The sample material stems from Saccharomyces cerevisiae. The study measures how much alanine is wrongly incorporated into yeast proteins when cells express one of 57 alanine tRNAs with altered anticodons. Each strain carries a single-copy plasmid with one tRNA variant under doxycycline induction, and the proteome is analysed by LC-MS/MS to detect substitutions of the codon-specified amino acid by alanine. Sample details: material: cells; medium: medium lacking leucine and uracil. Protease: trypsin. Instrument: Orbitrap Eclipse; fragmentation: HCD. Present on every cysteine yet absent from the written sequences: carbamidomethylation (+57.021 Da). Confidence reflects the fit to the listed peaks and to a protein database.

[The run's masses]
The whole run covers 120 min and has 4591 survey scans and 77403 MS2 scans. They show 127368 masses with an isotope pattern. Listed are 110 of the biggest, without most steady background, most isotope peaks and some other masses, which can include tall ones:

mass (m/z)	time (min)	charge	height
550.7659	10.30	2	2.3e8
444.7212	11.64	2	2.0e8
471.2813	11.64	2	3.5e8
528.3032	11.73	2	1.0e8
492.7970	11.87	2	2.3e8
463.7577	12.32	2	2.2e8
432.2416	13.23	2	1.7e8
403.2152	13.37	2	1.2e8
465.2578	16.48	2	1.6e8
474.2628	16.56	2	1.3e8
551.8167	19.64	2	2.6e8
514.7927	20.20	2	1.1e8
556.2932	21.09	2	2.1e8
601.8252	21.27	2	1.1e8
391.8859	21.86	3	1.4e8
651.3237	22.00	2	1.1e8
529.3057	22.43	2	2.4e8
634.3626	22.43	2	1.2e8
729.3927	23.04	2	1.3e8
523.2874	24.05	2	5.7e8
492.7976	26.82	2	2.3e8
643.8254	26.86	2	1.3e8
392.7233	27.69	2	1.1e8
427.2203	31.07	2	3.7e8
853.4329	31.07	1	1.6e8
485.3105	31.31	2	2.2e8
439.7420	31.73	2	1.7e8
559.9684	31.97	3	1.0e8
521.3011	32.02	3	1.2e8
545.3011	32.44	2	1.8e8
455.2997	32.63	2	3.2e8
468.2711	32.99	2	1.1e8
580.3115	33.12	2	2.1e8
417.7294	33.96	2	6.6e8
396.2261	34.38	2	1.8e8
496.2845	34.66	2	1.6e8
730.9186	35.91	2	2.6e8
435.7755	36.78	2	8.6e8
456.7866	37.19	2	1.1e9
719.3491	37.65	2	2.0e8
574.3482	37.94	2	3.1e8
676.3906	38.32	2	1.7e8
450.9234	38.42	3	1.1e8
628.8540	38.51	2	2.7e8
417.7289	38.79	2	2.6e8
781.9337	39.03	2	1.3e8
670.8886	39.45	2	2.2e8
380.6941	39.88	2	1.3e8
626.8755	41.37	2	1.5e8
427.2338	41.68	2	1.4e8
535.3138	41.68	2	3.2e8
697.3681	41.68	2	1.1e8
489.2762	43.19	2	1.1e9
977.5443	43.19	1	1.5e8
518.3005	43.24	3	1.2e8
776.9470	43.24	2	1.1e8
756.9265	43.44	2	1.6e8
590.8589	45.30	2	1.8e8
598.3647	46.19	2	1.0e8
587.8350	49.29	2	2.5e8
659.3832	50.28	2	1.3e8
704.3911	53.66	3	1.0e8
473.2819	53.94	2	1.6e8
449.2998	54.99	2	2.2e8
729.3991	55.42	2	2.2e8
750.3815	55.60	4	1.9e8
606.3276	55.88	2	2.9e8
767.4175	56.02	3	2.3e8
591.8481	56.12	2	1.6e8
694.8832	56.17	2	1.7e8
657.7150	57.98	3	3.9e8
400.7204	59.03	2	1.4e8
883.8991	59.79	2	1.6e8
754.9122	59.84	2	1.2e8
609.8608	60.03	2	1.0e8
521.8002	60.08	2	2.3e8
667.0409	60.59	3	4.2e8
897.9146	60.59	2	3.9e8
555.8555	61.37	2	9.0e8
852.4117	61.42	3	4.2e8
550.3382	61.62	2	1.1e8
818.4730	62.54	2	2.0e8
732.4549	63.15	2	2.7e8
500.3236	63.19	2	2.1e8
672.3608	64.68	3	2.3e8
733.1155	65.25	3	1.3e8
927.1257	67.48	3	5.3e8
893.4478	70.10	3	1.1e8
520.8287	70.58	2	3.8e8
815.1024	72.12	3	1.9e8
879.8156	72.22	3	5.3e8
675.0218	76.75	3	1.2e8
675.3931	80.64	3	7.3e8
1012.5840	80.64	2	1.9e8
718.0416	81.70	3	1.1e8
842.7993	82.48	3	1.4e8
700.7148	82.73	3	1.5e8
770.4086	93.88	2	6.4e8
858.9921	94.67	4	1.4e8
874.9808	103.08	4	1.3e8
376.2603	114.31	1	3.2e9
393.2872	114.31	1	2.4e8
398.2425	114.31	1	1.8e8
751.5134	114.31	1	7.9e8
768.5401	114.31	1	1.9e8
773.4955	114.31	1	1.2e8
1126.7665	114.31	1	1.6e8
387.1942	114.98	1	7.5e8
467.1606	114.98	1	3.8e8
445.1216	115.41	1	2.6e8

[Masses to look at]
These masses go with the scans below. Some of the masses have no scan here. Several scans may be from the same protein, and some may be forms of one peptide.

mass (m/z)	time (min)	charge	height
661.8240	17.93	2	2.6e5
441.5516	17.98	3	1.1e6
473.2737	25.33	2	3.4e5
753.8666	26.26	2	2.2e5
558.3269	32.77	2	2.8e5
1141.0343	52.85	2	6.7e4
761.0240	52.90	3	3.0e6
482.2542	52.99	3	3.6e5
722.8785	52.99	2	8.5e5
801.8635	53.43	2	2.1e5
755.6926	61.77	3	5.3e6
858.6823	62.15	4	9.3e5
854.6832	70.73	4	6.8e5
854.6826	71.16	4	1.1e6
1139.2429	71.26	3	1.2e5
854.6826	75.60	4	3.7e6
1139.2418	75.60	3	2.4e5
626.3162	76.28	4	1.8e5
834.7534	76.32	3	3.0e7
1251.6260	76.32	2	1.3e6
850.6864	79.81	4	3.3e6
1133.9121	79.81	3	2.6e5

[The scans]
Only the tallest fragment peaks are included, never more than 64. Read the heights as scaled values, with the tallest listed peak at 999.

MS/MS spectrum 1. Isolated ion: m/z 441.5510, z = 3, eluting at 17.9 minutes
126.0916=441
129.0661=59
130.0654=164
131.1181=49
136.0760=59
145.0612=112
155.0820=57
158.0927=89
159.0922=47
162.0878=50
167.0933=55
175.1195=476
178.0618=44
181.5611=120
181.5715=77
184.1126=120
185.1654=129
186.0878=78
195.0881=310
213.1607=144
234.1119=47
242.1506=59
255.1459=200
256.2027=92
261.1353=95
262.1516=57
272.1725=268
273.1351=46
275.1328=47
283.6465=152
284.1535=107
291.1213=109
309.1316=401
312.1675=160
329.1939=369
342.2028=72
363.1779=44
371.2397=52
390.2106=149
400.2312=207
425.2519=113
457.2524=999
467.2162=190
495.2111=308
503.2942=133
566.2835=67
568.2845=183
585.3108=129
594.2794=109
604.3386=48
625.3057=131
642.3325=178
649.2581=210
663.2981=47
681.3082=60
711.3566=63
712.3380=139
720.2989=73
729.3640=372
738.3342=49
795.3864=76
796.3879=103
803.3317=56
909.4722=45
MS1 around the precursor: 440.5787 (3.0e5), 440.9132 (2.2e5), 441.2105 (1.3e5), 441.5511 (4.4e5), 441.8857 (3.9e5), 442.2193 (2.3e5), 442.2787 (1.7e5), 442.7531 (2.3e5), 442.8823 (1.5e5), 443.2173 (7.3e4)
Proposed peptide: GHNWVSGQGAGPR [99%]
Ion assignments: 129.0661 (internal GA); 145.0612 (internal SG); 155.0820 (internal GP); 158.0927 (y1-NH3); 159.0922 (imm(W)); 167.0933 (a2); 175.1195 (y1); 186.0878 (internal GQ); 195.0881 (b2); 255.1459 (y2-NH3); 272.1725 (y2); 291.1213 (b3-H2O); 309.1316 (b3); 312.1675 (y3-NH3); 329.1939 (y3); 400.2312 (y4); 457.2524 (y5); 467.2162 (a4); 495.2111 (b4); 566.2835 (a5); 568.2845 (y6-NH3); 585.3108 (y6); 594.2794 (b5); 625.3057 (y7-NH3); 642.3325 (y7); 663.2981 (b6-H2O); 681.3082 (b6); 711.3566 (y8-H2O); 712.3380 (y8-NH3); 729.3640 (y8); 738.3342 (b7)

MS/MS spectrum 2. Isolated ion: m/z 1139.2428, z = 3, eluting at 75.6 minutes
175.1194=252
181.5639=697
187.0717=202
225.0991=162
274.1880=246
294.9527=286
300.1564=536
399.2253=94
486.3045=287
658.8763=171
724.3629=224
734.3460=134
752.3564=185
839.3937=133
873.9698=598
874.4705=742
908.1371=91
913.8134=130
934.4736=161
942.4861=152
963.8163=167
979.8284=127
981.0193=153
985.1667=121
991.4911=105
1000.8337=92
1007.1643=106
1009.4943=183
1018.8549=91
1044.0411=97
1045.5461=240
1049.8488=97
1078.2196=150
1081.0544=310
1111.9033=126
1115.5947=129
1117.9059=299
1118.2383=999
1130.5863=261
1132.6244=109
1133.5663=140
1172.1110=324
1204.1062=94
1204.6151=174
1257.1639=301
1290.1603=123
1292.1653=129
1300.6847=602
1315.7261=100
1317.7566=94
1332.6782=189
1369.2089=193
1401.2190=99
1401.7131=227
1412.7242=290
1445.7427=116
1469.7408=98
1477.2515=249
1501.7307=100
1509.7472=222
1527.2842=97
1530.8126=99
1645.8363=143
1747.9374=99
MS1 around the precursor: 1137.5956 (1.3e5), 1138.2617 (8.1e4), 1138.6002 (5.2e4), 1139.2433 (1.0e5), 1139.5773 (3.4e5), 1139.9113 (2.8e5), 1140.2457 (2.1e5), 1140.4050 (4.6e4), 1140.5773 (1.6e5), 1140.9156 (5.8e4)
Proposed peptide: GELVESHSK(ac)M(ox)VAEVDMK(ac)EALASGQFRPLTR [90%]
Ion assignments: 175.1194 (y1); 187.0717 (b2); 300.1564 (b3); 399.2253 (b4); 486.3045 (y4); 658.8763 (y12²⁺); 724.3629 (a7); 734.3460 (b7-H2O); 752.3564 (b7); 839.3937 (b8); 873.9698 (y15²⁺); 874.4705 (y15²⁺+i); 981.0193 (y17²⁺); 991.4911 (b9-H2O); 1009.4943 (b9); 1045.5461 (y18²⁺); 1081.0544 (y19²⁺); 1115.5947 (y10-NH3); 1117.9059 (prec-CH4SO³⁺); 1118.2383 (prec-CH4SO³⁺+i); 1130.5863 (y20²⁺); 1132.6244 (y10); 1133.5663 (prec-NH3³⁺); 1172.1110 (y21-CH4SO²⁺); 1204.1062 (y21²⁺); 1204.6151 (y21²⁺+i); 1300.6847 (y23-CH4SO²⁺); 1332.6782 (y23²⁺); 1369.2089 (y24-CH4SO²⁺); 1401.2190 (y24²⁺); 1401.7131 (y24²⁺+i)

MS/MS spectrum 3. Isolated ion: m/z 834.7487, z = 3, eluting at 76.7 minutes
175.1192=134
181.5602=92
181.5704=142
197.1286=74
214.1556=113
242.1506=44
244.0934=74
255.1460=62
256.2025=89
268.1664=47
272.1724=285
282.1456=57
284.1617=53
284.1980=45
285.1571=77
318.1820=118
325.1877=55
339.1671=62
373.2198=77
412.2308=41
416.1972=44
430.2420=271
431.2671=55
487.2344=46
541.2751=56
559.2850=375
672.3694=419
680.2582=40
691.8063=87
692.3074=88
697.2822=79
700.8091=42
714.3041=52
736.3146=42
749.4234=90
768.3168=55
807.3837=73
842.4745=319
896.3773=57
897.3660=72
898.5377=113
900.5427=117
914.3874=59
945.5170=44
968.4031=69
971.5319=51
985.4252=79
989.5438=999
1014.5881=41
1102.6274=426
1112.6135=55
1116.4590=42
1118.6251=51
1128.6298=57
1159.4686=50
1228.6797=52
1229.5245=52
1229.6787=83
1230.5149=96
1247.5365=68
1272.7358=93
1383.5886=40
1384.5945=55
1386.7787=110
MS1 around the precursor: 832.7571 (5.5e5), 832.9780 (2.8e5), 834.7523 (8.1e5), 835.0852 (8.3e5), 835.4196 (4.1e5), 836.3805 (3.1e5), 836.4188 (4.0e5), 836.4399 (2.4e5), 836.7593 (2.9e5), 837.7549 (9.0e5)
Proposed peptide: QINENDAEAMNK(ac)IFK(ac)IEGTPR [90%]
Ion assignments: 175.1192 (y1); 214.1556 (a2); 242.1506 (b2); 244.0934 (internal NE); 255.1460 (y2-NH3); 256.2025 (internal K(ac)I-CO); 272.1724 (y2); 284.1980 (internal K(ac)I); 285.1571 (internal NK(ac)); 318.1820 (internal FK(ac)); 339.1671 (b3-NH3); 373.2198 (y3); 412.2308 (y4-H2O); 416.1972 (internal MNK(ac)); 430.2420 (y4); 431.2671 (internal K(ac)IF); 487.2344 (internal AMNK(ac)); 541.2751 (y5-H2O); 559.2850 (y5); 672.3694 (y6); 691.8063 (b12-H2O²⁺); 692.3074 (b12-H2O²⁺+i); 697.2822 (b6-NH3); 700.8091 (b12²⁺); 714.3041 (b6); 768.3168 (b7-NH3); 842.4745 (y7); 896.3773 (b8-H2O); 897.3660 (b8-NH3); 914.3874 (b8); 968.4031 (b9-NH3); 971.5319 (y8-H2O); 985.4252 (b9); 989.5438 (y8); 1102.6274 (y9); 1116.4590 (b10); 1230.5149 (b11); 1272.7358 (y10); 1383.5886 (b12-NH3); 1384.5945 (b12-NH3+i); 1386.7787 (y11)

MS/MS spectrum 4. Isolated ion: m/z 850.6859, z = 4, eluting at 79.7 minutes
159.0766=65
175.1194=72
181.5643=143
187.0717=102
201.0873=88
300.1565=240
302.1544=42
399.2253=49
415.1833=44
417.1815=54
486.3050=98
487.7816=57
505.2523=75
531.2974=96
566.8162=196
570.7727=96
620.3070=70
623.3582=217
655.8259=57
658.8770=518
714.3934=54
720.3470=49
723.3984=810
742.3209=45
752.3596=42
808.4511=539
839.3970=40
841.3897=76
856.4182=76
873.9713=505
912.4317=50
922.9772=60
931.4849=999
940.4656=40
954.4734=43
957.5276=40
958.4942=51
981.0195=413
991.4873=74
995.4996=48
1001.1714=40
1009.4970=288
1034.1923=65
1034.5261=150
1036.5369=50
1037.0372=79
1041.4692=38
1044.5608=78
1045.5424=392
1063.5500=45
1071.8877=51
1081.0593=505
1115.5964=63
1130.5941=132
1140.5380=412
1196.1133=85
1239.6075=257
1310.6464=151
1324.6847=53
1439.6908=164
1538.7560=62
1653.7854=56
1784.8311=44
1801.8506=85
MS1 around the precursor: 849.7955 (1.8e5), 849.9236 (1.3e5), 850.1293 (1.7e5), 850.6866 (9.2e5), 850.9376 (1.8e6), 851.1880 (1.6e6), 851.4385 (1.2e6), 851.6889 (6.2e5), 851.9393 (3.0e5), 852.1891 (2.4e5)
Compared with scan 2, this peptide measures about 15.99 Da lighter. Recurring here: scan 2's y1, y4, y12²⁺, y15²⁺, y17²⁺, y18²⁺, y19²⁺ and y20²⁺. Shifted by that mass, divided by the ion's charge: that scan's y21²⁺ to 1196.1133, y23²⁺ to 1324.6847.
Proposed peptide: GELVESHSK(ac)MVAEVDMK(ac)EALASGQFRPLTR [90%]
Ion assignments: 159.0766 (a2); 175.1194 (y1); 187.0717 (b2); 201.0873 (internal AE); 300.1565 (b3); 302.1544 (internal K(ac)M); 399.2253 (b4); 415.1833 (internal AEVD); 417.1815 (internal DMK(ac)); 486.3050 (y4); 487.7816 (y8²⁺); 505.2523 (b9²⁺); 531.2974 (y9²⁺); 566.8162 (y10²⁺); 570.7727 (b10²⁺); 620.3070 (b11²⁺); 623.3582 (y11²⁺); 655.8259 (b12²⁺); 658.8770 (y12²⁺); 714.3934 (y13-H2O²⁺); 720.3470 (b13²⁺); 723.3984 (y13²⁺); 752.3596 (b7); 808.4511 (y14²⁺); 839.3970 (b8); 873.9713 (y15²⁺); 922.9772 (y16-NH3²⁺); 931.4849 (y16²⁺); 957.5276 (y8-NH3); 981.0195 (y17²⁺); 991.4873 (b9-H2O); 1001.1714 (y26³⁺); 1009.4970 (b9); 1034.1923 (y27³⁺); 1034.5261 (y27³⁺+i); 1036.5369 (y18-H2O²⁺); 1037.0372 (y18-NH3²⁺); 1044.5608 (y9-NH3); 1045.5424 (y18²⁺); 1071.8877 (y28³⁺); 1081.0593 (y19²⁺); 1115.5964 (y10-NH3); 1130.5941 (y20²⁺); 1140.5380 (b10); 1196.1133 (y21²⁺); 1239.6075 (b11); 1310.6464 (b12); 1324.6847 (y23²⁺); 1439.6908 (b13); 1538.7560 (b14); 1653.7854 (b15); 1784.8311 (b16)

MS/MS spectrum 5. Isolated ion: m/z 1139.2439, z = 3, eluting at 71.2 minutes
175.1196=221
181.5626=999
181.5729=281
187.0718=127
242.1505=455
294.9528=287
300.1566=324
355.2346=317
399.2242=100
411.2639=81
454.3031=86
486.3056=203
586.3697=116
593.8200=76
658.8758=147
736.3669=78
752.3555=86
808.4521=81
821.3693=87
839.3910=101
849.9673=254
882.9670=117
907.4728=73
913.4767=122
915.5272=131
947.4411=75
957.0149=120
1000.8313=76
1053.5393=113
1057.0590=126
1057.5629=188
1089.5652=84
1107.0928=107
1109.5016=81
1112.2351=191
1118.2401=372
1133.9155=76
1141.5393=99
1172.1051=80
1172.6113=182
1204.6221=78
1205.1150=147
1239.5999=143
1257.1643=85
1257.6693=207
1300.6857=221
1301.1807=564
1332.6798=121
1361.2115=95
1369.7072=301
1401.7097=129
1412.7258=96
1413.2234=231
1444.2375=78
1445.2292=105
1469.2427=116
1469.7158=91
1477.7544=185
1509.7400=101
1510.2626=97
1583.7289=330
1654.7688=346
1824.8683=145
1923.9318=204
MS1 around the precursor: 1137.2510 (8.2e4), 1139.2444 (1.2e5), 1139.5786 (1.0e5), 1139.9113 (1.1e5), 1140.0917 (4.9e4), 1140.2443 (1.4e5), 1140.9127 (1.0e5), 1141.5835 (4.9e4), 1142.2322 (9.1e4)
Proposed peptide: GELVESHSK(ac)MVAEVDM(ox)K(ac)EALASGQFRPLTR [35%]
Ion assignments: 175.1196 (y1); 187.0718 (b2); 300.1566 (b3); 399.2242 (b4); 486.3056 (y4); 658.8758 (y12²⁺); 752.3555 (b7); 808.4521 (y14²⁺); 839.3910 (b8); 1053.5393 (y18²⁺); 1239.5999 (b11); 1300.6857 (y23-CH4SO²⁺); 1301.1807 (y23-CH4SO²⁺+i); 1332.6798 (y23²⁺)

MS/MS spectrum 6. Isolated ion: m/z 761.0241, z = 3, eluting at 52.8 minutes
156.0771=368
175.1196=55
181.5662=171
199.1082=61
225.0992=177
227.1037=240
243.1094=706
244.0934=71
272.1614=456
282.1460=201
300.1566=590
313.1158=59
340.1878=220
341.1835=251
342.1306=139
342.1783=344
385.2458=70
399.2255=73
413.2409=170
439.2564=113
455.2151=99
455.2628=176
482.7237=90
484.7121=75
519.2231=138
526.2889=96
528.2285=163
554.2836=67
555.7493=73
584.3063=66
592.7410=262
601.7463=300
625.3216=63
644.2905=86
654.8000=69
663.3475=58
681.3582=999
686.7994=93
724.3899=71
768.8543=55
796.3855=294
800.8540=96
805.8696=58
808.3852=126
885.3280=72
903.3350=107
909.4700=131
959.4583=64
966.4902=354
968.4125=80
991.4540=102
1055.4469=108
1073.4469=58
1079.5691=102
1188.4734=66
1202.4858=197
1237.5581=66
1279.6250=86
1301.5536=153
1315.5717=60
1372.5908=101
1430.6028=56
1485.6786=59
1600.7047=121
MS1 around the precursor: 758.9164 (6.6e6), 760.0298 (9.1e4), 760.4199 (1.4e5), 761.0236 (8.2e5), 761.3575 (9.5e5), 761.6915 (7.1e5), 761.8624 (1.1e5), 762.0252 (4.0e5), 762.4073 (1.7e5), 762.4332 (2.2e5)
Proposed peptide: K(ac)EIEEHCSM(ox)LGLDPEIVSH [95%]
Ion assignments: 156.0771 (y1); 199.1082 (internal PE-CO); 225.0992 (y2-H2O); 227.1037 (internal PE); 243.1094 (y2); 272.1614 (a2); 282.1460 (b2-H2O); 300.1566 (b2); 340.1878 (internal PEI); 341.1835 (y6²⁺); 342.1306 (internal DPE); 342.1783 (y3); 385.2458 (a3); 399.2255 (internal LGLD); 413.2409 (b3); 439.2564 (internal PEIV); 455.2151 (internal LDPE); 455.2628 (y4); 484.7121 (b7²⁺); 519.2231 (b8-H2O²⁺); 526.2889 (internal PEIVS); 528.2285 (b8²⁺); 584.3063 (y5); 592.7410 (b9-H2O²⁺); 601.7463 (b9²⁺); 663.3475 (y6-H2O); 681.3582 (y6); 686.7994 (b11²⁺); 796.3855 (y7); 800.8540 (b13²⁺); 805.8696 (y14²⁺); 808.3852 (b6); 909.4700 (y8); 959.4583 (y17-CH4SO²⁺); 966.4902 (y9); 968.4125 (b7); 991.4540 (y17²⁺); 1055.4469 (b8); 1079.5691 (y10); 1202.4858 (b9); 1315.5717 (b10); 1372.5908 (b11); 1485.6786 (b12); 1600.7047 (b13)

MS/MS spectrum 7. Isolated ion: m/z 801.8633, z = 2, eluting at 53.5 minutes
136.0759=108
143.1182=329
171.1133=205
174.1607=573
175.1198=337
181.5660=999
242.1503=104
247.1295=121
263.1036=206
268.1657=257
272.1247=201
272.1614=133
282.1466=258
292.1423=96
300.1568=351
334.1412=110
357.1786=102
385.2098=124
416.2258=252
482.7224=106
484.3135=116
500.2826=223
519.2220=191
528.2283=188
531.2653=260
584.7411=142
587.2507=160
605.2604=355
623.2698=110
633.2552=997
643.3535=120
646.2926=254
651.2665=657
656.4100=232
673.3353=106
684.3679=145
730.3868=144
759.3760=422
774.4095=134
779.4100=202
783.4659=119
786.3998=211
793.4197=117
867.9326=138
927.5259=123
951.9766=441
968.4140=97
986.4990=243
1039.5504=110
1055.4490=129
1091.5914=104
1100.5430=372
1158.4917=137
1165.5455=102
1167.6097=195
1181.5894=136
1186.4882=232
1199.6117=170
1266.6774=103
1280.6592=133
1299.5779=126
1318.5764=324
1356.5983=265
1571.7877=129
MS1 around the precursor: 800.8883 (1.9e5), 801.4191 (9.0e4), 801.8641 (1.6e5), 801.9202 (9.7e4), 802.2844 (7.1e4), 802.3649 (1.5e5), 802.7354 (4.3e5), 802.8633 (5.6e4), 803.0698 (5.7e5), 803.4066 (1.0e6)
Compared with scan 6, the neutral mass is about 678.34 Da lighter. Shared peaks include that scan's b2, b7, b8 and b8²⁺.
Proposed peptide: K(ac)EIEEHCSMLGLD [99%]
Ion assignments: 143.1182 (a1); 247.1295 (y2); 272.1614 (a2); 282.1466 (b2-H2O); 300.1568 (b2); 519.2220 (b8-H2O²⁺); 528.2283 (b8²⁺); 584.7411 (b9-H2O²⁺); 968.4140 (b7); 1055.4490 (b8); 1158.4917 (a9); 1186.4882 (b9); 1299.5779 (b10); 1356.5983 (b11)

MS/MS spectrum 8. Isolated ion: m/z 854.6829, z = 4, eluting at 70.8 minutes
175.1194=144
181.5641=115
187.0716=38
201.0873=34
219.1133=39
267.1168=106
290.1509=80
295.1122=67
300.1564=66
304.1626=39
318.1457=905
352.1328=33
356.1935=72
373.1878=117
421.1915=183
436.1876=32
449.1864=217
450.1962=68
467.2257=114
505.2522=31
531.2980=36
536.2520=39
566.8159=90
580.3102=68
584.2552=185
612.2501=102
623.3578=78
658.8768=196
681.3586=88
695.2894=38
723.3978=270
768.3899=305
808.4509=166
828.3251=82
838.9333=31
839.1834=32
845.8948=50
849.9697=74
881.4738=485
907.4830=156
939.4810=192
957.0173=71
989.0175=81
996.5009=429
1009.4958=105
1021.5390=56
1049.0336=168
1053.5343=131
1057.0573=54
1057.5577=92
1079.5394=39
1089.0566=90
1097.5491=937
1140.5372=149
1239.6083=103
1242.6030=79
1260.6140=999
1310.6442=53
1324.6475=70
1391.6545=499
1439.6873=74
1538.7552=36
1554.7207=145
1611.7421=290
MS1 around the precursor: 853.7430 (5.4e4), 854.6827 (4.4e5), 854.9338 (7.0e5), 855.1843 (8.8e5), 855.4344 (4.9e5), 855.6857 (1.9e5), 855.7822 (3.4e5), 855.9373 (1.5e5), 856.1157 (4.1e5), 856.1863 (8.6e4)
The same neutral mass as scan 2, at another charge, but 5 min earlier. A modification may sit on another residue here, which would move the fragments between the two sites. Shared peaks include that scan's b2, b3, b9, y1 and y12²⁺.
Proposed peptide: GELVESHSK(ac)MVAEVDM(ox)K(ac)EALASGQFRPLTR [90%]
Ion assignments: 175.1194 (y1); 187.0716 (b2); 300.1564 (b3); 505.2522 (b9²⁺); 531.2980 (y9²⁺); 566.8159 (y10²⁺); 623.3578 (y11²⁺); 658.8768 (y12²⁺); 723.3978 (y13²⁺); 808.4509 (y14²⁺); 907.4830 (y16-CH4SO²⁺); 939.4810 (y16²⁺); 957.0173 (y17-CH4SO²⁺); 989.0175 (y17²⁺); 1009.4958 (b9); 1021.5390 (y18-CH4SO²⁺); 1053.5343 (y18²⁺); 1057.0573 (y19-CH4SO²⁺); 1057.5577 (y19-CH4SO²⁺+i); 1089.0566 (y19²⁺); 1140.5372 (b10); 1239.6083 (b11); 1310.6442 (b12); 1439.6873 (b13); 1538.7552 (b14)

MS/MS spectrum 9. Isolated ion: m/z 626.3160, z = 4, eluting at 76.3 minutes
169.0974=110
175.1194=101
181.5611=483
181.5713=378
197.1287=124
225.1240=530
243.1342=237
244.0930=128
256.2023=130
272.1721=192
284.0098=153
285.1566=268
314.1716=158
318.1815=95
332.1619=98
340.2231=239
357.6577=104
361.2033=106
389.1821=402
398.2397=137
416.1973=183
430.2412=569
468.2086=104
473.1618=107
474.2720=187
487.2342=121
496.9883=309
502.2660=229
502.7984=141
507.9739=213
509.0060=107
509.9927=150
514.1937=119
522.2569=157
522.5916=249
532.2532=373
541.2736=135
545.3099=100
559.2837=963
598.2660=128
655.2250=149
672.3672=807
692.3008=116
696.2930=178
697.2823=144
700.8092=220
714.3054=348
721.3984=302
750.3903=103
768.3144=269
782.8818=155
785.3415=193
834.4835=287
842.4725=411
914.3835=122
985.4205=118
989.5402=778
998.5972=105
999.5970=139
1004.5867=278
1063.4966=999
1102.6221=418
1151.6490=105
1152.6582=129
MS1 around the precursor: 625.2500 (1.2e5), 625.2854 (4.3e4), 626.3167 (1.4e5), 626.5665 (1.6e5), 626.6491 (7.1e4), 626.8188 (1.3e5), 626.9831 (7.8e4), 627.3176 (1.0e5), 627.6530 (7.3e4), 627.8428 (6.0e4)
Same neutral mass as scan 3, in a different charge state and at about the same time. The peaks in common include that scan's y1, y2, y4, y5, y6, y7, y8 and y9.
Proposed peptide: QINENDAEAMNK(ac)IFK(ac)IEGTPR [90%]
Ion assignments: 175.1194 (y1); 225.1240 (b2-NH3); 243.1342 (internal IE); 244.0930 (internal NE); 272.1721 (y2); 285.1566 (internal NK(ac)); 318.1815 (internal FK(ac)); 398.2397 (internal NK(ac)I); 416.1973 (internal MNK(ac)); 430.2412 (y4); 468.2086 (b4-NH3); 473.1618 (internal NEND); 487.2342 (internal AMNK(ac)); 541.2736 (y5-H2O); 545.3099 (internal NK(ac)IF); 559.2837 (y5); 672.3672 (y6); 692.3008 (b12-NH3²⁺); 696.2930 (b6-H2O); 697.2823 (b6-NH3); 700.8092 (b12²⁺); 714.3054 (b6); 768.3144 (b7-NH3); 785.3415 (b7); 842.4725 (y7); 914.3835 (b8); 985.4205 (b9); 989.5402 (y8); 1102.6221 (y9)

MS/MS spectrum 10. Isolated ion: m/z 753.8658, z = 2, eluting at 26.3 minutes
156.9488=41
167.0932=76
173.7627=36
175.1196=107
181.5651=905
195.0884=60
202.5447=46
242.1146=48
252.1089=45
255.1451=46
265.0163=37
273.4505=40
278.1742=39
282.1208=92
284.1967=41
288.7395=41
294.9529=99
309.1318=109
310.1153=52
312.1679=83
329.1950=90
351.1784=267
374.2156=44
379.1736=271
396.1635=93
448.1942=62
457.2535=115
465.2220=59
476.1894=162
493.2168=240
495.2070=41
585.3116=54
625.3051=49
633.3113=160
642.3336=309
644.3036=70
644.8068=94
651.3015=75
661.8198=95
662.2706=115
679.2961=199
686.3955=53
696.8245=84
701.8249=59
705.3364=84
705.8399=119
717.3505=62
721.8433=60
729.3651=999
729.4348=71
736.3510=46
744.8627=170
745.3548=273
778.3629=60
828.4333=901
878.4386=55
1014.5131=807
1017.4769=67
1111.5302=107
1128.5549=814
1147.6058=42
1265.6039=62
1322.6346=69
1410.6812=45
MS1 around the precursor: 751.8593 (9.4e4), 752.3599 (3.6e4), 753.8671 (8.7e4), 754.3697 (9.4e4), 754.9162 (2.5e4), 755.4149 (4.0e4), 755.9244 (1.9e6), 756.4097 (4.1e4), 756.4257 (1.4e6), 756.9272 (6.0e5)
Compared with scan 1, this peptide measures about 184.09 Da heavier. The peaks in common include scan 1's y1, y3, y5, y6, y7 and y8. Moved by the same mass: that scan's b2 to 379.1736 (b4 here), b3 to 493.2168 (b5 here), b4 to 679.2961 (b6 here), b5 to 778.3629 (b7 here).
Proposed peptide: PSGHNWVSGQGAGPR [99%]
Ion assignments: 167.0932 (internal GH-CO); 175.1196 (y1); 195.0884 (internal GH); 242.1146 (b3); 252.1089 (internal HN); 255.1451 (y2-NH3); 282.1208 (internal SGH); 309.1318 (internal GHN); 312.1679 (y3-NH3); 329.1950 (y3); 351.1784 (a4); 379.1736 (b4); 396.1635 (internal SGHN); 457.2535 (y5); 465.2220 (a5); 476.1894 (b5-NH3); 493.2168 (b5); 495.2070 (internal GHNW); 585.3116 (y6); 625.3051 (y7-NH3); 633.3113 (y12²⁺); 642.3336 (y7); 651.3015 (a6); 661.8198 (y13²⁺); 662.2706 (b6-NH3); 679.2961 (b6); 696.8245 (y14-NH3²⁺); 705.3364 (y14²⁺); 705.8399 (y14²⁺+i); 729.3651 (y8); 744.8627 (prec-H2O²⁺); 745.3548 (prec-NH3²⁺); 778.3629 (b7); 828.4333 (y9); 1014.5131 (y10); 1111.5302 (y11-NH3); 1128.5549 (y11); 1322.6346 (y13)

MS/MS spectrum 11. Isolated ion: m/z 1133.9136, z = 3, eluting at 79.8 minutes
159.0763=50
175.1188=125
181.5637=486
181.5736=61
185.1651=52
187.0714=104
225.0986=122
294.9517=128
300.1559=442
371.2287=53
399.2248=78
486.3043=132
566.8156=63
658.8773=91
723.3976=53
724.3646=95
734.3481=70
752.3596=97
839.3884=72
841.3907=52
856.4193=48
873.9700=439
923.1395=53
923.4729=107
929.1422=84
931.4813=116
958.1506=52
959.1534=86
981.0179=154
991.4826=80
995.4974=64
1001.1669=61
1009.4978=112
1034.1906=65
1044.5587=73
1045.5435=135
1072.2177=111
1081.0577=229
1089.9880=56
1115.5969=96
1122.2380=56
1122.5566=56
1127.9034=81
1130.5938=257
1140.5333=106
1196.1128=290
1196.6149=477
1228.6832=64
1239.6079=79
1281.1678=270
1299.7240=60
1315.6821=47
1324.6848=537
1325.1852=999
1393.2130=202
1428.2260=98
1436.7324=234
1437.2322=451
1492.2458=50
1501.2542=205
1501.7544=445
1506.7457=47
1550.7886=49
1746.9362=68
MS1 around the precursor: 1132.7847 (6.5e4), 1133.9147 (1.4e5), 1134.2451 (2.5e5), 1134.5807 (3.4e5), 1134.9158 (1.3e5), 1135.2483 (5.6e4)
Same neutral mass as scan 4, at another charge and at about the same time. Recurring here: that scan's y16²⁺, y17²⁺, y18²⁺, y19²⁺, y20²⁺, y21²⁺, y23²⁺ and y27³⁺.
Proposed peptide: GELVESHSK(ac)MVAEVDMK(ac)EALASGQFRPLTR [90%]
Ion assignments: 159.0763 (a2); 175.1188 (y1); 187.0714 (b2); 225.0986 (internal SH); 300.1559 (b3); 371.2287 (a4); 399.2248 (b4); 486.3043 (y4); 566.8156 (y10²⁺); 658.8773 (y12²⁺); 723.3976 (y13²⁺); 724.3646 (a7); 734.3481 (b7-H2O); 752.3596 (b7); 839.3884 (b8); 873.9700 (y15²⁺); 931.4813 (y16²⁺); 981.0179 (y17²⁺); 991.4826 (b9-H2O); 1009.4978 (b9); 1034.1906 (y27³⁺); 1044.5587 (y9-NH3); 1045.5435 (y18²⁺); 1081.0577 (y19²⁺); 1115.5969 (y10-NH3); 1127.9034 (prec-H2O³⁺); 1130.5938 (y20²⁺); 1140.5333 (b10); 1196.1128 (y21²⁺); 1196.6149 (y21²⁺+i); 1228.6832 (y11-NH3); 1239.6079 (b11); 1281.1678 (y22²⁺); 1299.7240 (y12-NH3); 1315.6821 (y23-H2O²⁺); 1324.6848 (y23²⁺); 1325.1852 (y23²⁺+i); 1393.2130 (y24²⁺); 1428.2260 (y25-NH3²⁺); 1436.7324 (y25²⁺); 1437.2322 (y25²⁺+i); 1492.2458 (y26-H2O²⁺); 1501.2542 (y26²⁺); 1501.7544 (y26²⁺+i); 1550.7886 (y27²⁺); 1746.9362 (y15)

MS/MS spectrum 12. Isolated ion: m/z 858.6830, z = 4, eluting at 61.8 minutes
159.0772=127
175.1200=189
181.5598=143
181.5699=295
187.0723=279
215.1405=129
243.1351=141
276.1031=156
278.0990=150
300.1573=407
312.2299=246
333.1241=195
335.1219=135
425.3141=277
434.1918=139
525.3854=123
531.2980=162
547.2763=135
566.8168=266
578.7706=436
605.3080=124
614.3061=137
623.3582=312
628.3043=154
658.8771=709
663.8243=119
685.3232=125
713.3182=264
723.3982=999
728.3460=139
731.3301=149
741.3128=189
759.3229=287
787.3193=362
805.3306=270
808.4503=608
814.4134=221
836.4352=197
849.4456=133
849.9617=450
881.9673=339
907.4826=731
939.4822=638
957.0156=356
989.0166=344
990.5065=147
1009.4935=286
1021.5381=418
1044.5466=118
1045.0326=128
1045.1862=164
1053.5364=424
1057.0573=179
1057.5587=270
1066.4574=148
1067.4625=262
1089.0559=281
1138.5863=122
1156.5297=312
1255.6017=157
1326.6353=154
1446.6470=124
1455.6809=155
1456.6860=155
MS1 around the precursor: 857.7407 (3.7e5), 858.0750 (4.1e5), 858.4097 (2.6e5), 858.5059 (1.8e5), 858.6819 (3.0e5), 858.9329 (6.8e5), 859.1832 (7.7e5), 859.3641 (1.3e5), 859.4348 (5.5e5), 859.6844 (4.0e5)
Proposed peptide: GELVESHSKMVAEVDM(ox)K(succ)EALASGQFRPLTR [10%]; else GELVESHSKM(ox)VAEVDMK(succ)EALASGQFRPLTR [10%]; else GELVESHSK(succ)MVAEVDM(ox)KEALASGQFRPLTR [10%]
The fragments leave the site open.
Ion assignments (first sequence): 159.0772 (a2); 175.1200 (y1); 187.0723 (b2); 300.1573 (b3); 531.2980 (y9²⁺); 566.8168 (y10²⁺); 623.3582 (y11²⁺); 658.8771 (y12²⁺); 723.3982 (y13²⁺)

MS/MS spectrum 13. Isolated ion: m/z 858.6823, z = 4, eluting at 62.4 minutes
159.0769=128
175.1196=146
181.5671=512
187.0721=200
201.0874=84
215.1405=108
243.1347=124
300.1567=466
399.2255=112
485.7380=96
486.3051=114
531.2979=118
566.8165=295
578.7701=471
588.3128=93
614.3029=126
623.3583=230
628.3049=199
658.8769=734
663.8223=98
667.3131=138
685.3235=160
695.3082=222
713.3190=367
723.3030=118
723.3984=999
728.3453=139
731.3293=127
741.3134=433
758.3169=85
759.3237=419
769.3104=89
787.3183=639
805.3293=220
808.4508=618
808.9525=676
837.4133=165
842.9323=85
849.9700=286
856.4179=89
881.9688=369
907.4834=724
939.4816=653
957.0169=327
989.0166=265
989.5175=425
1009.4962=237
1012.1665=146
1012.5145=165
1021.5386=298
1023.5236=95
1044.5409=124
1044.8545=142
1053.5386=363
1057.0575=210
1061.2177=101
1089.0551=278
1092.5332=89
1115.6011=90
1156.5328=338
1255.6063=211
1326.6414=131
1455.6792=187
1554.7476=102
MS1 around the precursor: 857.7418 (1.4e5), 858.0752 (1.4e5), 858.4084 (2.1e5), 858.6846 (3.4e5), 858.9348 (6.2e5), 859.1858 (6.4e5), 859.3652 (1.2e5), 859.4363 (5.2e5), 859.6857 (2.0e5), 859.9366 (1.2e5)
Proposed peptide: GELVESHSK(succ)MVAEVDM(ox)KEALASGQFRPLTR [15%]; else GELVESHSKMVAEVDM(ox)K(succ)EALASGQFRPLTR [10%]; else GELVESHSK(succ)M(ox)VAEVDMKEALASGQFRPLTR [10%]
The fragments leave the site open.
Ion assignments (first sequence): 159.0769 (a2); 175.1196 (y1); 187.0721 (b2); 300.1567 (b3); 399.2255 (b4); 486.3051 (y4); 531.2979 (y9²⁺); 566.8165 (y10²⁺); 623.3583 (y11²⁺); 658.8769 (y12²⁺); 723.3984 (y13²⁺); 1023.5236 (y18-H2O²⁺); 1044.8545 (y27³⁺); 1115.6011 (y10-NH3)

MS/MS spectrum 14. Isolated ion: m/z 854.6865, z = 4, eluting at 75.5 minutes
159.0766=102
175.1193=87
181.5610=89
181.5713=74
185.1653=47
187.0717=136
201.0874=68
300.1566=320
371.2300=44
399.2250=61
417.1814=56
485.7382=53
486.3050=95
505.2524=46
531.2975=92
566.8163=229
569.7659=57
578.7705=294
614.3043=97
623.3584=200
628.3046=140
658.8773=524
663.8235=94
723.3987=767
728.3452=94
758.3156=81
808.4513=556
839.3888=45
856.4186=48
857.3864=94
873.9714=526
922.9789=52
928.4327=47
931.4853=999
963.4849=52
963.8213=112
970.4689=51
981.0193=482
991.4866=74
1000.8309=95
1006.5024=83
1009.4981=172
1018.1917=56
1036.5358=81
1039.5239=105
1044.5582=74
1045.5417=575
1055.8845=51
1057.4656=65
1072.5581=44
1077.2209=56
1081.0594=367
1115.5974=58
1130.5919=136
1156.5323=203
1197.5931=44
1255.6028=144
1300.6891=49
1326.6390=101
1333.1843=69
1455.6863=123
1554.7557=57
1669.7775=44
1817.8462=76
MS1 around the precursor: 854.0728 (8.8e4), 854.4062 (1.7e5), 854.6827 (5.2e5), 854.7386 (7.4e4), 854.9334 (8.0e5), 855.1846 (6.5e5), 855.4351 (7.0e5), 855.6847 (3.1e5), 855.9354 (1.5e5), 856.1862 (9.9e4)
The same neutral mass as scan 2, in a different charge state and at about the same time. The peaks in common include that scan's y1, y4, y12²⁺, y15²⁺, y17²⁺, y18²⁺, y19²⁺ and y20²⁺.
Proposed peptide: GELVESHSK(ac)M(ox)VAEVDMK(ac)EALASGQFRPLTR [90%]
Ion assignments: 159.0766 (a2); 175.1193 (y1); 187.0717 (b2); 201.0874 (internal AE); 300.1566 (b3); 371.2300 (a4); 399.2250 (b4); 417.1814 (internal DMK(ac)); 486.3050 (y4); 505.2524 (b9²⁺); 531.2975 (y9²⁺); 566.8163 (y10²⁺); 569.7659 (b10-H2O²⁺); 578.7705 (b10²⁺); 623.3584 (y11²⁺); 628.3046 (b11²⁺); 658.8773 (y12²⁺); 663.8235 (b12²⁺); 723.3987 (y13²⁺); 728.3452 (b13²⁺); 808.4513 (y14²⁺); 839.3888 (b8); 873.9714 (y15²⁺); 922.9789 (y16-NH3²⁺); 931.4853 (y16²⁺); 963.4849 (y25³⁺); 963.8213 (y25³⁺+i); 981.0193 (y17²⁺); 991.4866 (b9-H2O); 1006.5024 (y26³⁺); 1009.4981 (b9); 1036.5358 (y18-H2O²⁺); 1039.5239 (y27³⁺); 1044.5582 (y9-NH3); 1045.5417 (y18²⁺); 1077.2209 (y28³⁺); 1081.0594 (y19²⁺); 1115.5974 (y10-NH3); 1130.5919 (y20²⁺); 1156.5323 (b10); 1255.6028 (b11); 1326.6390 (b12); 1455.6863 (b13); 1554.7557 (b14); 1669.7775 (b15)

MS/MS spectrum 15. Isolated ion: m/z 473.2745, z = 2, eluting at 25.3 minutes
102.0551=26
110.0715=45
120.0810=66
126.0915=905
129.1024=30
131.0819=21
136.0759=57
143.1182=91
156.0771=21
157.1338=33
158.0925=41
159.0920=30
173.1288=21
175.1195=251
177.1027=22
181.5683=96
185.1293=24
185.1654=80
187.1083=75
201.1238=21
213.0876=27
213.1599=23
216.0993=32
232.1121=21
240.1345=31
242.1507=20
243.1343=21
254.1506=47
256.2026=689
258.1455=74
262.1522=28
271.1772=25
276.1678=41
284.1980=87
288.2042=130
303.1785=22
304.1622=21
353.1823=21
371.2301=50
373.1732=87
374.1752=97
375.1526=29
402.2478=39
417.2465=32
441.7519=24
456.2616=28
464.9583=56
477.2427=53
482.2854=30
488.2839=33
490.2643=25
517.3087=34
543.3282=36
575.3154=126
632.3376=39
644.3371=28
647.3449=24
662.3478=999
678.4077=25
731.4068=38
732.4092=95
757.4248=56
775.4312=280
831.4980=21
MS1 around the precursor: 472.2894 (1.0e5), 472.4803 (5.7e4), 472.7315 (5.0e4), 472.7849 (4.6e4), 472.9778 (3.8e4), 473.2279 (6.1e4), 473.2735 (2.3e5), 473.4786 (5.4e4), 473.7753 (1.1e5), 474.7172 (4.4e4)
Proposed peptide: K(ac)LSSAELR [99%]
Ion assignments: 102.0551 (imm(E)); 126.0915 (imm(K(ac)-NH3)); 143.1182 (a1); 158.0925 (y1-NH3); 173.1288 (internal LS-CO); 175.1195 (y1); 201.1238 (internal LS); 243.1343 (internal EL); 256.2026 (a2); 271.1772 (y2-NH3); 284.1980 (b2); 288.2042 (y2); 371.2301 (b3); 375.1526 (internal SSAE); 417.2465 (y3); 488.2839 (y4); 575.3154 (y5); 644.3371 (y6-H2O); 662.3478 (y6); 757.4248 (y7-H2O); 775.4312 (y7)

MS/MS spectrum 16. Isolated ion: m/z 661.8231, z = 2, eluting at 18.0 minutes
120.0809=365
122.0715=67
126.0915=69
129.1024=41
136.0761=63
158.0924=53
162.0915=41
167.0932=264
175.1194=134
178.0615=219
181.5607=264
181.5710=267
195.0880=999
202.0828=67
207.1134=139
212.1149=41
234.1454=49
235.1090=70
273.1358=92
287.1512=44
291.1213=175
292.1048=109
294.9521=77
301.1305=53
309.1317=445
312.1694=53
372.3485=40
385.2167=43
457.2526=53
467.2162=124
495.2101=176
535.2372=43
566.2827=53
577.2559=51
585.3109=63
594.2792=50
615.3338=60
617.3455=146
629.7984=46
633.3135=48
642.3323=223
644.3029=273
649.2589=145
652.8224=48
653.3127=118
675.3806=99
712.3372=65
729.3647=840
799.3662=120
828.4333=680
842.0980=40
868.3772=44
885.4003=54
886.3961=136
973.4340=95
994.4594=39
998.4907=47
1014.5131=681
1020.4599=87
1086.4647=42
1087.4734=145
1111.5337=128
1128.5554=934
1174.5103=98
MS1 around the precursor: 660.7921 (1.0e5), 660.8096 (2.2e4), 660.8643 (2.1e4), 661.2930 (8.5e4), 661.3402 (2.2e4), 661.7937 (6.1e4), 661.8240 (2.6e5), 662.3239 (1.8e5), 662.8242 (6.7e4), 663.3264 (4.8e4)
The same neutral mass as scan 1, at another charge and at about the same time. Recurring here: scan 1's b3, b4, b5, y1, y5, y6, y7 and y8.
Proposed peptide: GHNWVSGQGAGPR [99%]
Ion assignments: 158.0924 (y1-NH3); 167.0932 (a2); 175.1194 (y1); 195.0880 (b2); 273.1358 (internal NW-CO); 291.1213 (b3-H2O); 292.1048 (b3-NH3); 301.1305 (internal NW); 309.1317 (b3); 312.1694 (y3-NH3); 457.2526 (y5); 467.2162 (a4); 495.2101 (b4); 566.2827 (a5); 577.2559 (b5-NH3); 585.3109 (y6); 594.2792 (b5); 633.3135 (y12²⁺); 642.3323 (y7); 652.8224 (prec-H2O²⁺); 653.3127 (prec-NH3²⁺); 712.3372 (y8-NH3); 729.3647 (y8); 828.4333 (y9); 994.4594 (b10); 1014.5131 (y10); 1111.5337 (y11-NH3); 1128.5554 (y11)

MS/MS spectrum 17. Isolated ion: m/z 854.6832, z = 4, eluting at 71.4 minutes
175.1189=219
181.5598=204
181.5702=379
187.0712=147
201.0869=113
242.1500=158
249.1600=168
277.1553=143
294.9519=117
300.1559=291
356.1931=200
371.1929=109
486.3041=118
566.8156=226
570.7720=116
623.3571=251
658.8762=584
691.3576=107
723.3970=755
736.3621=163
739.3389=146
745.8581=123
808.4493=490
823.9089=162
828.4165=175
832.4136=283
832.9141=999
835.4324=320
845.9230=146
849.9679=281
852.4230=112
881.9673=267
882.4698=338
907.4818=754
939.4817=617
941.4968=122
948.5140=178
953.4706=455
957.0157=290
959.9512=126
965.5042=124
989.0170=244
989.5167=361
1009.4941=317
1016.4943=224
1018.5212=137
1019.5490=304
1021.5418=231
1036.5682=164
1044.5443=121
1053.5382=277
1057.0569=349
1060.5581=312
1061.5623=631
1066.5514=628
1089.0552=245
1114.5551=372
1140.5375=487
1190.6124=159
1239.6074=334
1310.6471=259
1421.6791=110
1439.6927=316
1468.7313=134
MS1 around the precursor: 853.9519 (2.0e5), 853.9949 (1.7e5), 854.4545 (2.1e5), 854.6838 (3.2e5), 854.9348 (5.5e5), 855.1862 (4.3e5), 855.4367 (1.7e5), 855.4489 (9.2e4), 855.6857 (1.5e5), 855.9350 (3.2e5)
The same precursor as scan 8. Shared peaks include scan 8's y11²⁺, y12²⁺, y13²⁺, y14²⁺, y16²⁺, y17²⁺, y18²⁺ and y19²⁺.
Proposed peptide: GELVESHSK(ac)MVAEVDM(ox)K(ac)EALASGQFRPLTR [90%]
Ion assignments: 175.1189 (y1); 187.0712 (b2); 300.1559 (b3); 371.1929 (internal K(ac)EA); 486.3041 (y4); 566.8156 (y10²⁺); 570.7720 (b10²⁺); 623.3571 (y11²⁺); 658.8762 (y12²⁺); 723.3970 (y13²⁺); 808.4493 (y14²⁺); 849.9679 (y15-CH4SO²⁺); 881.9673 (y15²⁺); 882.4698 (y15²⁺+i); 907.4818 (y16-CH4SO²⁺); 939.4817 (y16²⁺); 957.0157 (y17-CH4SO²⁺); 989.0170 (y17²⁺); 989.5167 (y17²⁺+i); 1009.4941 (b9); 1021.5418 (y18-CH4SO²⁺); 1053.5382 (y18²⁺); 1057.0569 (y19-CH4SO²⁺); 1089.0552 (y19²⁺); 1140.5375 (b10); 1239.6074 (b11); 1310.6471 (b12); 1421.6791 (b13-H2O); 1439.6927 (b13)

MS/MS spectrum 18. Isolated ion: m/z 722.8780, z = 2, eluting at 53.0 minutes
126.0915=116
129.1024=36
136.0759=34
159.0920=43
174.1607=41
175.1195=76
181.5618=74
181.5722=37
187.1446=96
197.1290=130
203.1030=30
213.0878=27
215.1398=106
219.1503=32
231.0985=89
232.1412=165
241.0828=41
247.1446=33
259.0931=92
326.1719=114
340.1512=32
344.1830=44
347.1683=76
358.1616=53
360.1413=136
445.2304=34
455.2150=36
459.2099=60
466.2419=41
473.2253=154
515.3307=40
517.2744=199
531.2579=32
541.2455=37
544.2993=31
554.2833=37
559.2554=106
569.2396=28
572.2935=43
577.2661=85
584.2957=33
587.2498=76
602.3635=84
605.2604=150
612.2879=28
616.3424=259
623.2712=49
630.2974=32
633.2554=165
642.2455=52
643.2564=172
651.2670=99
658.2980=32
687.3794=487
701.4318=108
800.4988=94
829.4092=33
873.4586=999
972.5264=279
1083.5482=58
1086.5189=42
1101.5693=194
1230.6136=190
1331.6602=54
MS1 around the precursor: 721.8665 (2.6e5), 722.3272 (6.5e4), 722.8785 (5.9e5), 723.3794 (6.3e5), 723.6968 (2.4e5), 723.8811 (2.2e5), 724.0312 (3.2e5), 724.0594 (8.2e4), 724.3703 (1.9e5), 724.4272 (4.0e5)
Proposed peptide: LTEEVWAVK(ac)DGR [99%]
Ion assignments: 126.0915 (imm(K(ac)-NH3)); 159.0920 (imm(W)); 175.1195 (y1); 187.1446 (a2); 197.1290 (b2-H2O); 203.1030 (internal TE-CO); 213.0878 (internal TE-H2O); 215.1398 (b2); 231.0985 (internal TE); 232.1412 (y2); 241.0828 (internal EE-H2O); 259.0931 (internal EE); 326.1719 (b3-H2O); 340.1512 (internal EEV-H2O); 344.1830 (b3); 347.1683 (y3); 358.1616 (internal EEV); 360.1413 (internal TEE); 445.2304 (a4); 455.2150 (b4-H2O); 459.2099 (internal TEEV); 473.2253 (b4); 517.2744 (y4); 544.2993 (a5); 554.2833 (b5-H2O); 572.2935 (b5); 616.3424 (y5); 687.3794 (y6); 829.4092 (b7); 873.4586 (y7); 972.5264 (y8); 1101.5693 (y9); 1230.6136 (y10); 1331.6602 (y11)

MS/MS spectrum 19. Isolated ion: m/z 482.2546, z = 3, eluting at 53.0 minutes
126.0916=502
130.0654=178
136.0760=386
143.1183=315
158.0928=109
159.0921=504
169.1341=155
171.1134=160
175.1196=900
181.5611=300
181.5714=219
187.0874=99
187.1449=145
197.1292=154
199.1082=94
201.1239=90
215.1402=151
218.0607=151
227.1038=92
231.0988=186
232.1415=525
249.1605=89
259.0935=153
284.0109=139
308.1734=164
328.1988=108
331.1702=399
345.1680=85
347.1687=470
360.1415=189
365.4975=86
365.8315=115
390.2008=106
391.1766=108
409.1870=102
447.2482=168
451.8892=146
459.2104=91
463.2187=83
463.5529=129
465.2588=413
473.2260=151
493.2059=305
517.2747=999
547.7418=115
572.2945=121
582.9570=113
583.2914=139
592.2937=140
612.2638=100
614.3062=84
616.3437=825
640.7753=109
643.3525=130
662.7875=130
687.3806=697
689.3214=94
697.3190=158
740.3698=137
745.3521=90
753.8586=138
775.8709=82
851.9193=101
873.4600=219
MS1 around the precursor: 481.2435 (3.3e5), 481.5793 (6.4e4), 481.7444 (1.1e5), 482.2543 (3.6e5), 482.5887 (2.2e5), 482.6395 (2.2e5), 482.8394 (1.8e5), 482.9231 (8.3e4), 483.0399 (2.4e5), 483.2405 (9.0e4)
Same neutral mass as scan 18, in a different charge state and at about the same time. Shared peaks include that scan's b5, y1, y2, y3, y4, y5, y6 and y7.
Proposed peptide: LTEEVWAVK(ac)DGR [99%]
Ion assignments: 126.0916 (imm(K(ac)-NH3)); 143.1183 (imm(K(ac))); 158.0928 (y1-NH3); 159.0921 (imm(W)); 171.1134 (internal AV); 175.1196 (y1); 187.1449 (a2); 197.1292 (b2-H2O); 215.1402 (b2); 231.0988 (internal TE); 232.1415 (y2); 259.0935 (internal EE); 347.1687 (y3); 360.1415 (internal TEE); 459.2104 (internal TEEV); 473.2260 (b4); 517.2747 (y4); 572.2945 (b5); 616.3437 (y5); 687.3806 (y6); 740.3698 (b6-H2O); 873.4600 (y7)

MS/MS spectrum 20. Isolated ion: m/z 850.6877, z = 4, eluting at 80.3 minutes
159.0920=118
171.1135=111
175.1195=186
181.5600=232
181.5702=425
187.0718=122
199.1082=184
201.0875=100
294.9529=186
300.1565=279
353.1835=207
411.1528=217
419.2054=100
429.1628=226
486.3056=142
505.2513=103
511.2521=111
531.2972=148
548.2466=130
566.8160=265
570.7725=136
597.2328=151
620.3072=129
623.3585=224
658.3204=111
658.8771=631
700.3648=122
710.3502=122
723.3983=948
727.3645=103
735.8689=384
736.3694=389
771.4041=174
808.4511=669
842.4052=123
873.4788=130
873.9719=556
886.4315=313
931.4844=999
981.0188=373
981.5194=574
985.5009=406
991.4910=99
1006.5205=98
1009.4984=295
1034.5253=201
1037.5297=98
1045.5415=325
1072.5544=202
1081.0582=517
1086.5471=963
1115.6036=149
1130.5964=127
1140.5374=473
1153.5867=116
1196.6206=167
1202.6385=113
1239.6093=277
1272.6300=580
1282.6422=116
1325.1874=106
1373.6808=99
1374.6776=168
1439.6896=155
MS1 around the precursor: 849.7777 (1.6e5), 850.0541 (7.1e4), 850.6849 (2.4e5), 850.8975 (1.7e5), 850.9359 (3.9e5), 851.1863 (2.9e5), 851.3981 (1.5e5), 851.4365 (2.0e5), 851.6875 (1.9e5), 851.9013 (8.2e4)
The same neutral mass as scan 11, in a different charge state. The peaks in common include scan 11's y12²⁺, y13²⁺, y15²⁺, y16²⁺, y17²⁺, y18²⁺, y19²⁺ and y20²⁺.
Proposed peptide: GELVESHSK(ac)MVAEVDMK(ac)EALASGQFRPLTR [90%]
Ion assignments: 171.1135 (internal VA); 175.1195 (y1); 187.0718 (b2); 201.0875 (internal AE); 300.1565 (b3); 486.3056 (y4); 505.2513 (b9²⁺); 531.2972 (y9²⁺); 566.8160 (y10²⁺); 570.7725 (b10²⁺); 620.3072 (b11²⁺); 623.3585 (y11²⁺); 658.8771 (y12²⁺); 723.3983 (y13²⁺); 808.4511 (y14²⁺); 873.9719 (y15²⁺); 931.4844 (y16²⁺); 981.0188 (y17²⁺); 981.5194 (y17²⁺+i); 991.4910 (b9-H2O); 1009.4984 (b9); 1045.5415 (y18²⁺); 1072.5544 (y19-NH3²⁺); 1081.0582 (y19²⁺); 1115.6036 (y10-NH3); 1130.5964 (y20²⁺); 1140.5374 (b10); 1239.6093 (b11); 1439.6896 (b13)

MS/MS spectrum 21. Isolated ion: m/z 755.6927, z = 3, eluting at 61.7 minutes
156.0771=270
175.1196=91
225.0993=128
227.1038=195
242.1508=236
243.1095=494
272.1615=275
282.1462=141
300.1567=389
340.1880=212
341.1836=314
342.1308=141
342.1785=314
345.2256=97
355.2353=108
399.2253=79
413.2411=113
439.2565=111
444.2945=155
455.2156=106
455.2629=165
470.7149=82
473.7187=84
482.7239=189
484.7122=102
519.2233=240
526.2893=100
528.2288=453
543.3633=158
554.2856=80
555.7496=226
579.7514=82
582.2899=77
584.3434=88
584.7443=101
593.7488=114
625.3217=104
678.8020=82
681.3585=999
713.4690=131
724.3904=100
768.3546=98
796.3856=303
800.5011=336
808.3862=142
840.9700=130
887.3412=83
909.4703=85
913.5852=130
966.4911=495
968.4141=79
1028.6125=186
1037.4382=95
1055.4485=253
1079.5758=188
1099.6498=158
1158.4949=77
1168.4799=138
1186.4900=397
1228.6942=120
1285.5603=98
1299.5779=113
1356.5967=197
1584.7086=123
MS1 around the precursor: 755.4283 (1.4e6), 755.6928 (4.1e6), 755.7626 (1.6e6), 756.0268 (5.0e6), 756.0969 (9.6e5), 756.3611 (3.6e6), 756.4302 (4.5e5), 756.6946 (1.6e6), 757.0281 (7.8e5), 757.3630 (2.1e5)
Compared with scan 6, the neutral mass is about 15.99 Da lighter. Shared peaks include scan 6's y3, y4, y6, y6²⁺, y7, y8, y9 and y10. Moved by the same mass, divided by the ion's charge: that scan's b9 to 1186.4900, b9²⁺ to 593.7488, b10 to 1299.5779, b11 to 1356.5967, b11²⁺ to 678.8020.
Proposed peptide: K(ac)EIEEHCSMLGLDPEIVSH [98%]
Ion assignments: 156.0771 (y1); 225.0993 (y2-H2O); 227.1038 (internal PE); 243.1095 (y2); 272.1615 (a2); 282.1462 (b2-H2O); 300.1567 (b2); 340.1880 (internal PEI); 341.1836 (y6²⁺); 342.1308 (internal DPE); 342.1785 (y3); 399.2253 (internal LGLD); 413.2411 (b3); 439.2565 (internal PEIV); 455.2156 (internal LDPE); 455.2629 (y4); 484.7122 (b7²⁺); 519.2233 (b8-H2O²⁺); 526.2893 (internal PEIVS); 528.2288 (b8²⁺); 584.7443 (b9-H2O²⁺); 593.7488 (b9²⁺); 678.8020 (b11²⁺); 681.3585 (y6); 796.3856 (y7); 808.3862 (b6); 909.4703 (y8); 966.4911 (y9); 968.4141 (b7); 1037.4382 (b8-H2O); 1055.4485 (b8); 1079.5758 (y10); 1158.4949 (a9); 1168.4799 (b9-H2O); 1186.4900 (b9); 1299.5779 (b10); 1356.5967 (b11); 1584.7086 (b13)

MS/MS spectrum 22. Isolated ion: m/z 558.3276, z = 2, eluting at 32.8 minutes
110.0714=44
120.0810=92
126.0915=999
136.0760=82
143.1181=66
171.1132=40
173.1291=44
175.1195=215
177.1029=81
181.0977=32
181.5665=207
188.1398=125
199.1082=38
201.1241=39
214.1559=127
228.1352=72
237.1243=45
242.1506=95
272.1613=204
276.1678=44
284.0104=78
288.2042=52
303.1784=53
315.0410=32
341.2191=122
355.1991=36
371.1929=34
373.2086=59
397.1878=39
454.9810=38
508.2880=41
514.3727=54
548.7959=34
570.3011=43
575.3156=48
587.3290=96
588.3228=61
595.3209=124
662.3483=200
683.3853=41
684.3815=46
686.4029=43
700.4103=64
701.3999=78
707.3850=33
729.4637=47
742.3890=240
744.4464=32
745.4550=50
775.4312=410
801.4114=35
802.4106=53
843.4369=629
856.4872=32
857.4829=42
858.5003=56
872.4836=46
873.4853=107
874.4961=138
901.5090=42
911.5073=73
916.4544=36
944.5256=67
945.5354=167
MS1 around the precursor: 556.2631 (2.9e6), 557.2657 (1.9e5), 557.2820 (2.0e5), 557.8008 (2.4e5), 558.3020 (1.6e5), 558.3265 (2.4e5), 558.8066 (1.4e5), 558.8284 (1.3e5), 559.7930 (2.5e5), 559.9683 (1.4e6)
Relative to scan 15, the neutral mass is about 170.11 Da heavier. Recurring here: scan 15's y1, y2, y5, y6 and y7.
Proposed peptide: K(ac)K(ac)LSSAELR [90%]
Ion assignments: 126.0915 (imm(K(ac)-NH3)); 143.1181 (a1); 175.1195 (y1); 288.2042 (y2); 341.2191 (b2); 575.3156 (y5); 662.3483 (y6); 775.4312 (y7); 945.5354 (y8)

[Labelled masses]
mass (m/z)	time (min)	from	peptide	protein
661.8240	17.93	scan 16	GHNWVSGQGAGPR	YEF3
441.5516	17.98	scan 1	GHNWVSGQGAGPR	YEF3
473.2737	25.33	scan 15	K(ac)LSSAELR	YEF3 (or a close relative)
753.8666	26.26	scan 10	PSGHNWVSGQGAGPR	YEF3
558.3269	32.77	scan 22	K(ac)K(ac)LSSAELR	YEF3
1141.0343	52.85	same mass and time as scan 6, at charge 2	K(ac)EIEEHCSM(ox)LGLDPEIVSH	YEF3
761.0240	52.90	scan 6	K(ac)EIEEHCSM(ox)LGLDPEIVSH	YEF3
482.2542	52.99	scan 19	LTEEVWAVK(ac)DGR	YEF3
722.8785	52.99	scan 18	LTEEVWAVK(ac)DGR	YEF3
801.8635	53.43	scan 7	K(ac)EIEEHCSMLGLD	YEF3
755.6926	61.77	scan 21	K(ac)EIEEHCSMLGLDPEIVSH	YEF3
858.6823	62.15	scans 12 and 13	GELVESHSK(succ)MVAEVDM(ox)KEALASGQFRPLTR (only a guess)	YEF3, if the peptide is right
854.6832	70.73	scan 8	GELVESHSK(ac)MVAEVDM(ox)K(ac)EALASGQFRPLTR	YEF3
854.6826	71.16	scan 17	GELVESHSK(ac)MVAEVDM(ox)K(ac)EALASGQFRPLTR	YEF3
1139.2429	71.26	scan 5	GELVESHSK(ac)MVAEVDM(ox)K(ac)EALASGQFRPLTR (only a guess)	YEF3, if the peptide is right
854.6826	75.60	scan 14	GELVESHSK(ac)M(ox)VAEVDMK(ac)EALASGQFRPLTR	YEF3
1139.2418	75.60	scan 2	GELVESHSK(ac)M(ox)VAEVDMK(ac)EALASGQFRPLTR	YEF3
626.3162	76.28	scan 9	QINENDAEAMNK(ac)IFK(ac)IEGTPR	YEF3 (or a close relative)
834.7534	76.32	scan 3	QINENDAEAMNK(ac)IFK(ac)IEGTPR	YEF3 (or a close relative)
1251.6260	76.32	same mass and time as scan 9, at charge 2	QINENDAEAMNK(ac)IFK(ac)IEGTPR	YEF3 (or a close relative)
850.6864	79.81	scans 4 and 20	GELVESHSK(ac)MVAEVDMK(ac)EALASGQFRPLTR	YEF3
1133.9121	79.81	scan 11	GELVESHSK(ac)MVAEVDMK(ac)EALASGQFRPLTR	YEF3

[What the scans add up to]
- Scans 1, 2, 3, 4, 6, 7, 8, 9, 10, 11, 14, 15, 16, 17, 18, 19, 20, 21 and 22: 9 peptides of Elongation factor 3A (YEF3, P16521). These scans cover residues 775-795, 843-891, 959-970, 973-987 and 1012-1020 of its 1044 residues. 2 of the peptides could also come from a close relative. Scans 5, 12 and 13 may belong here too.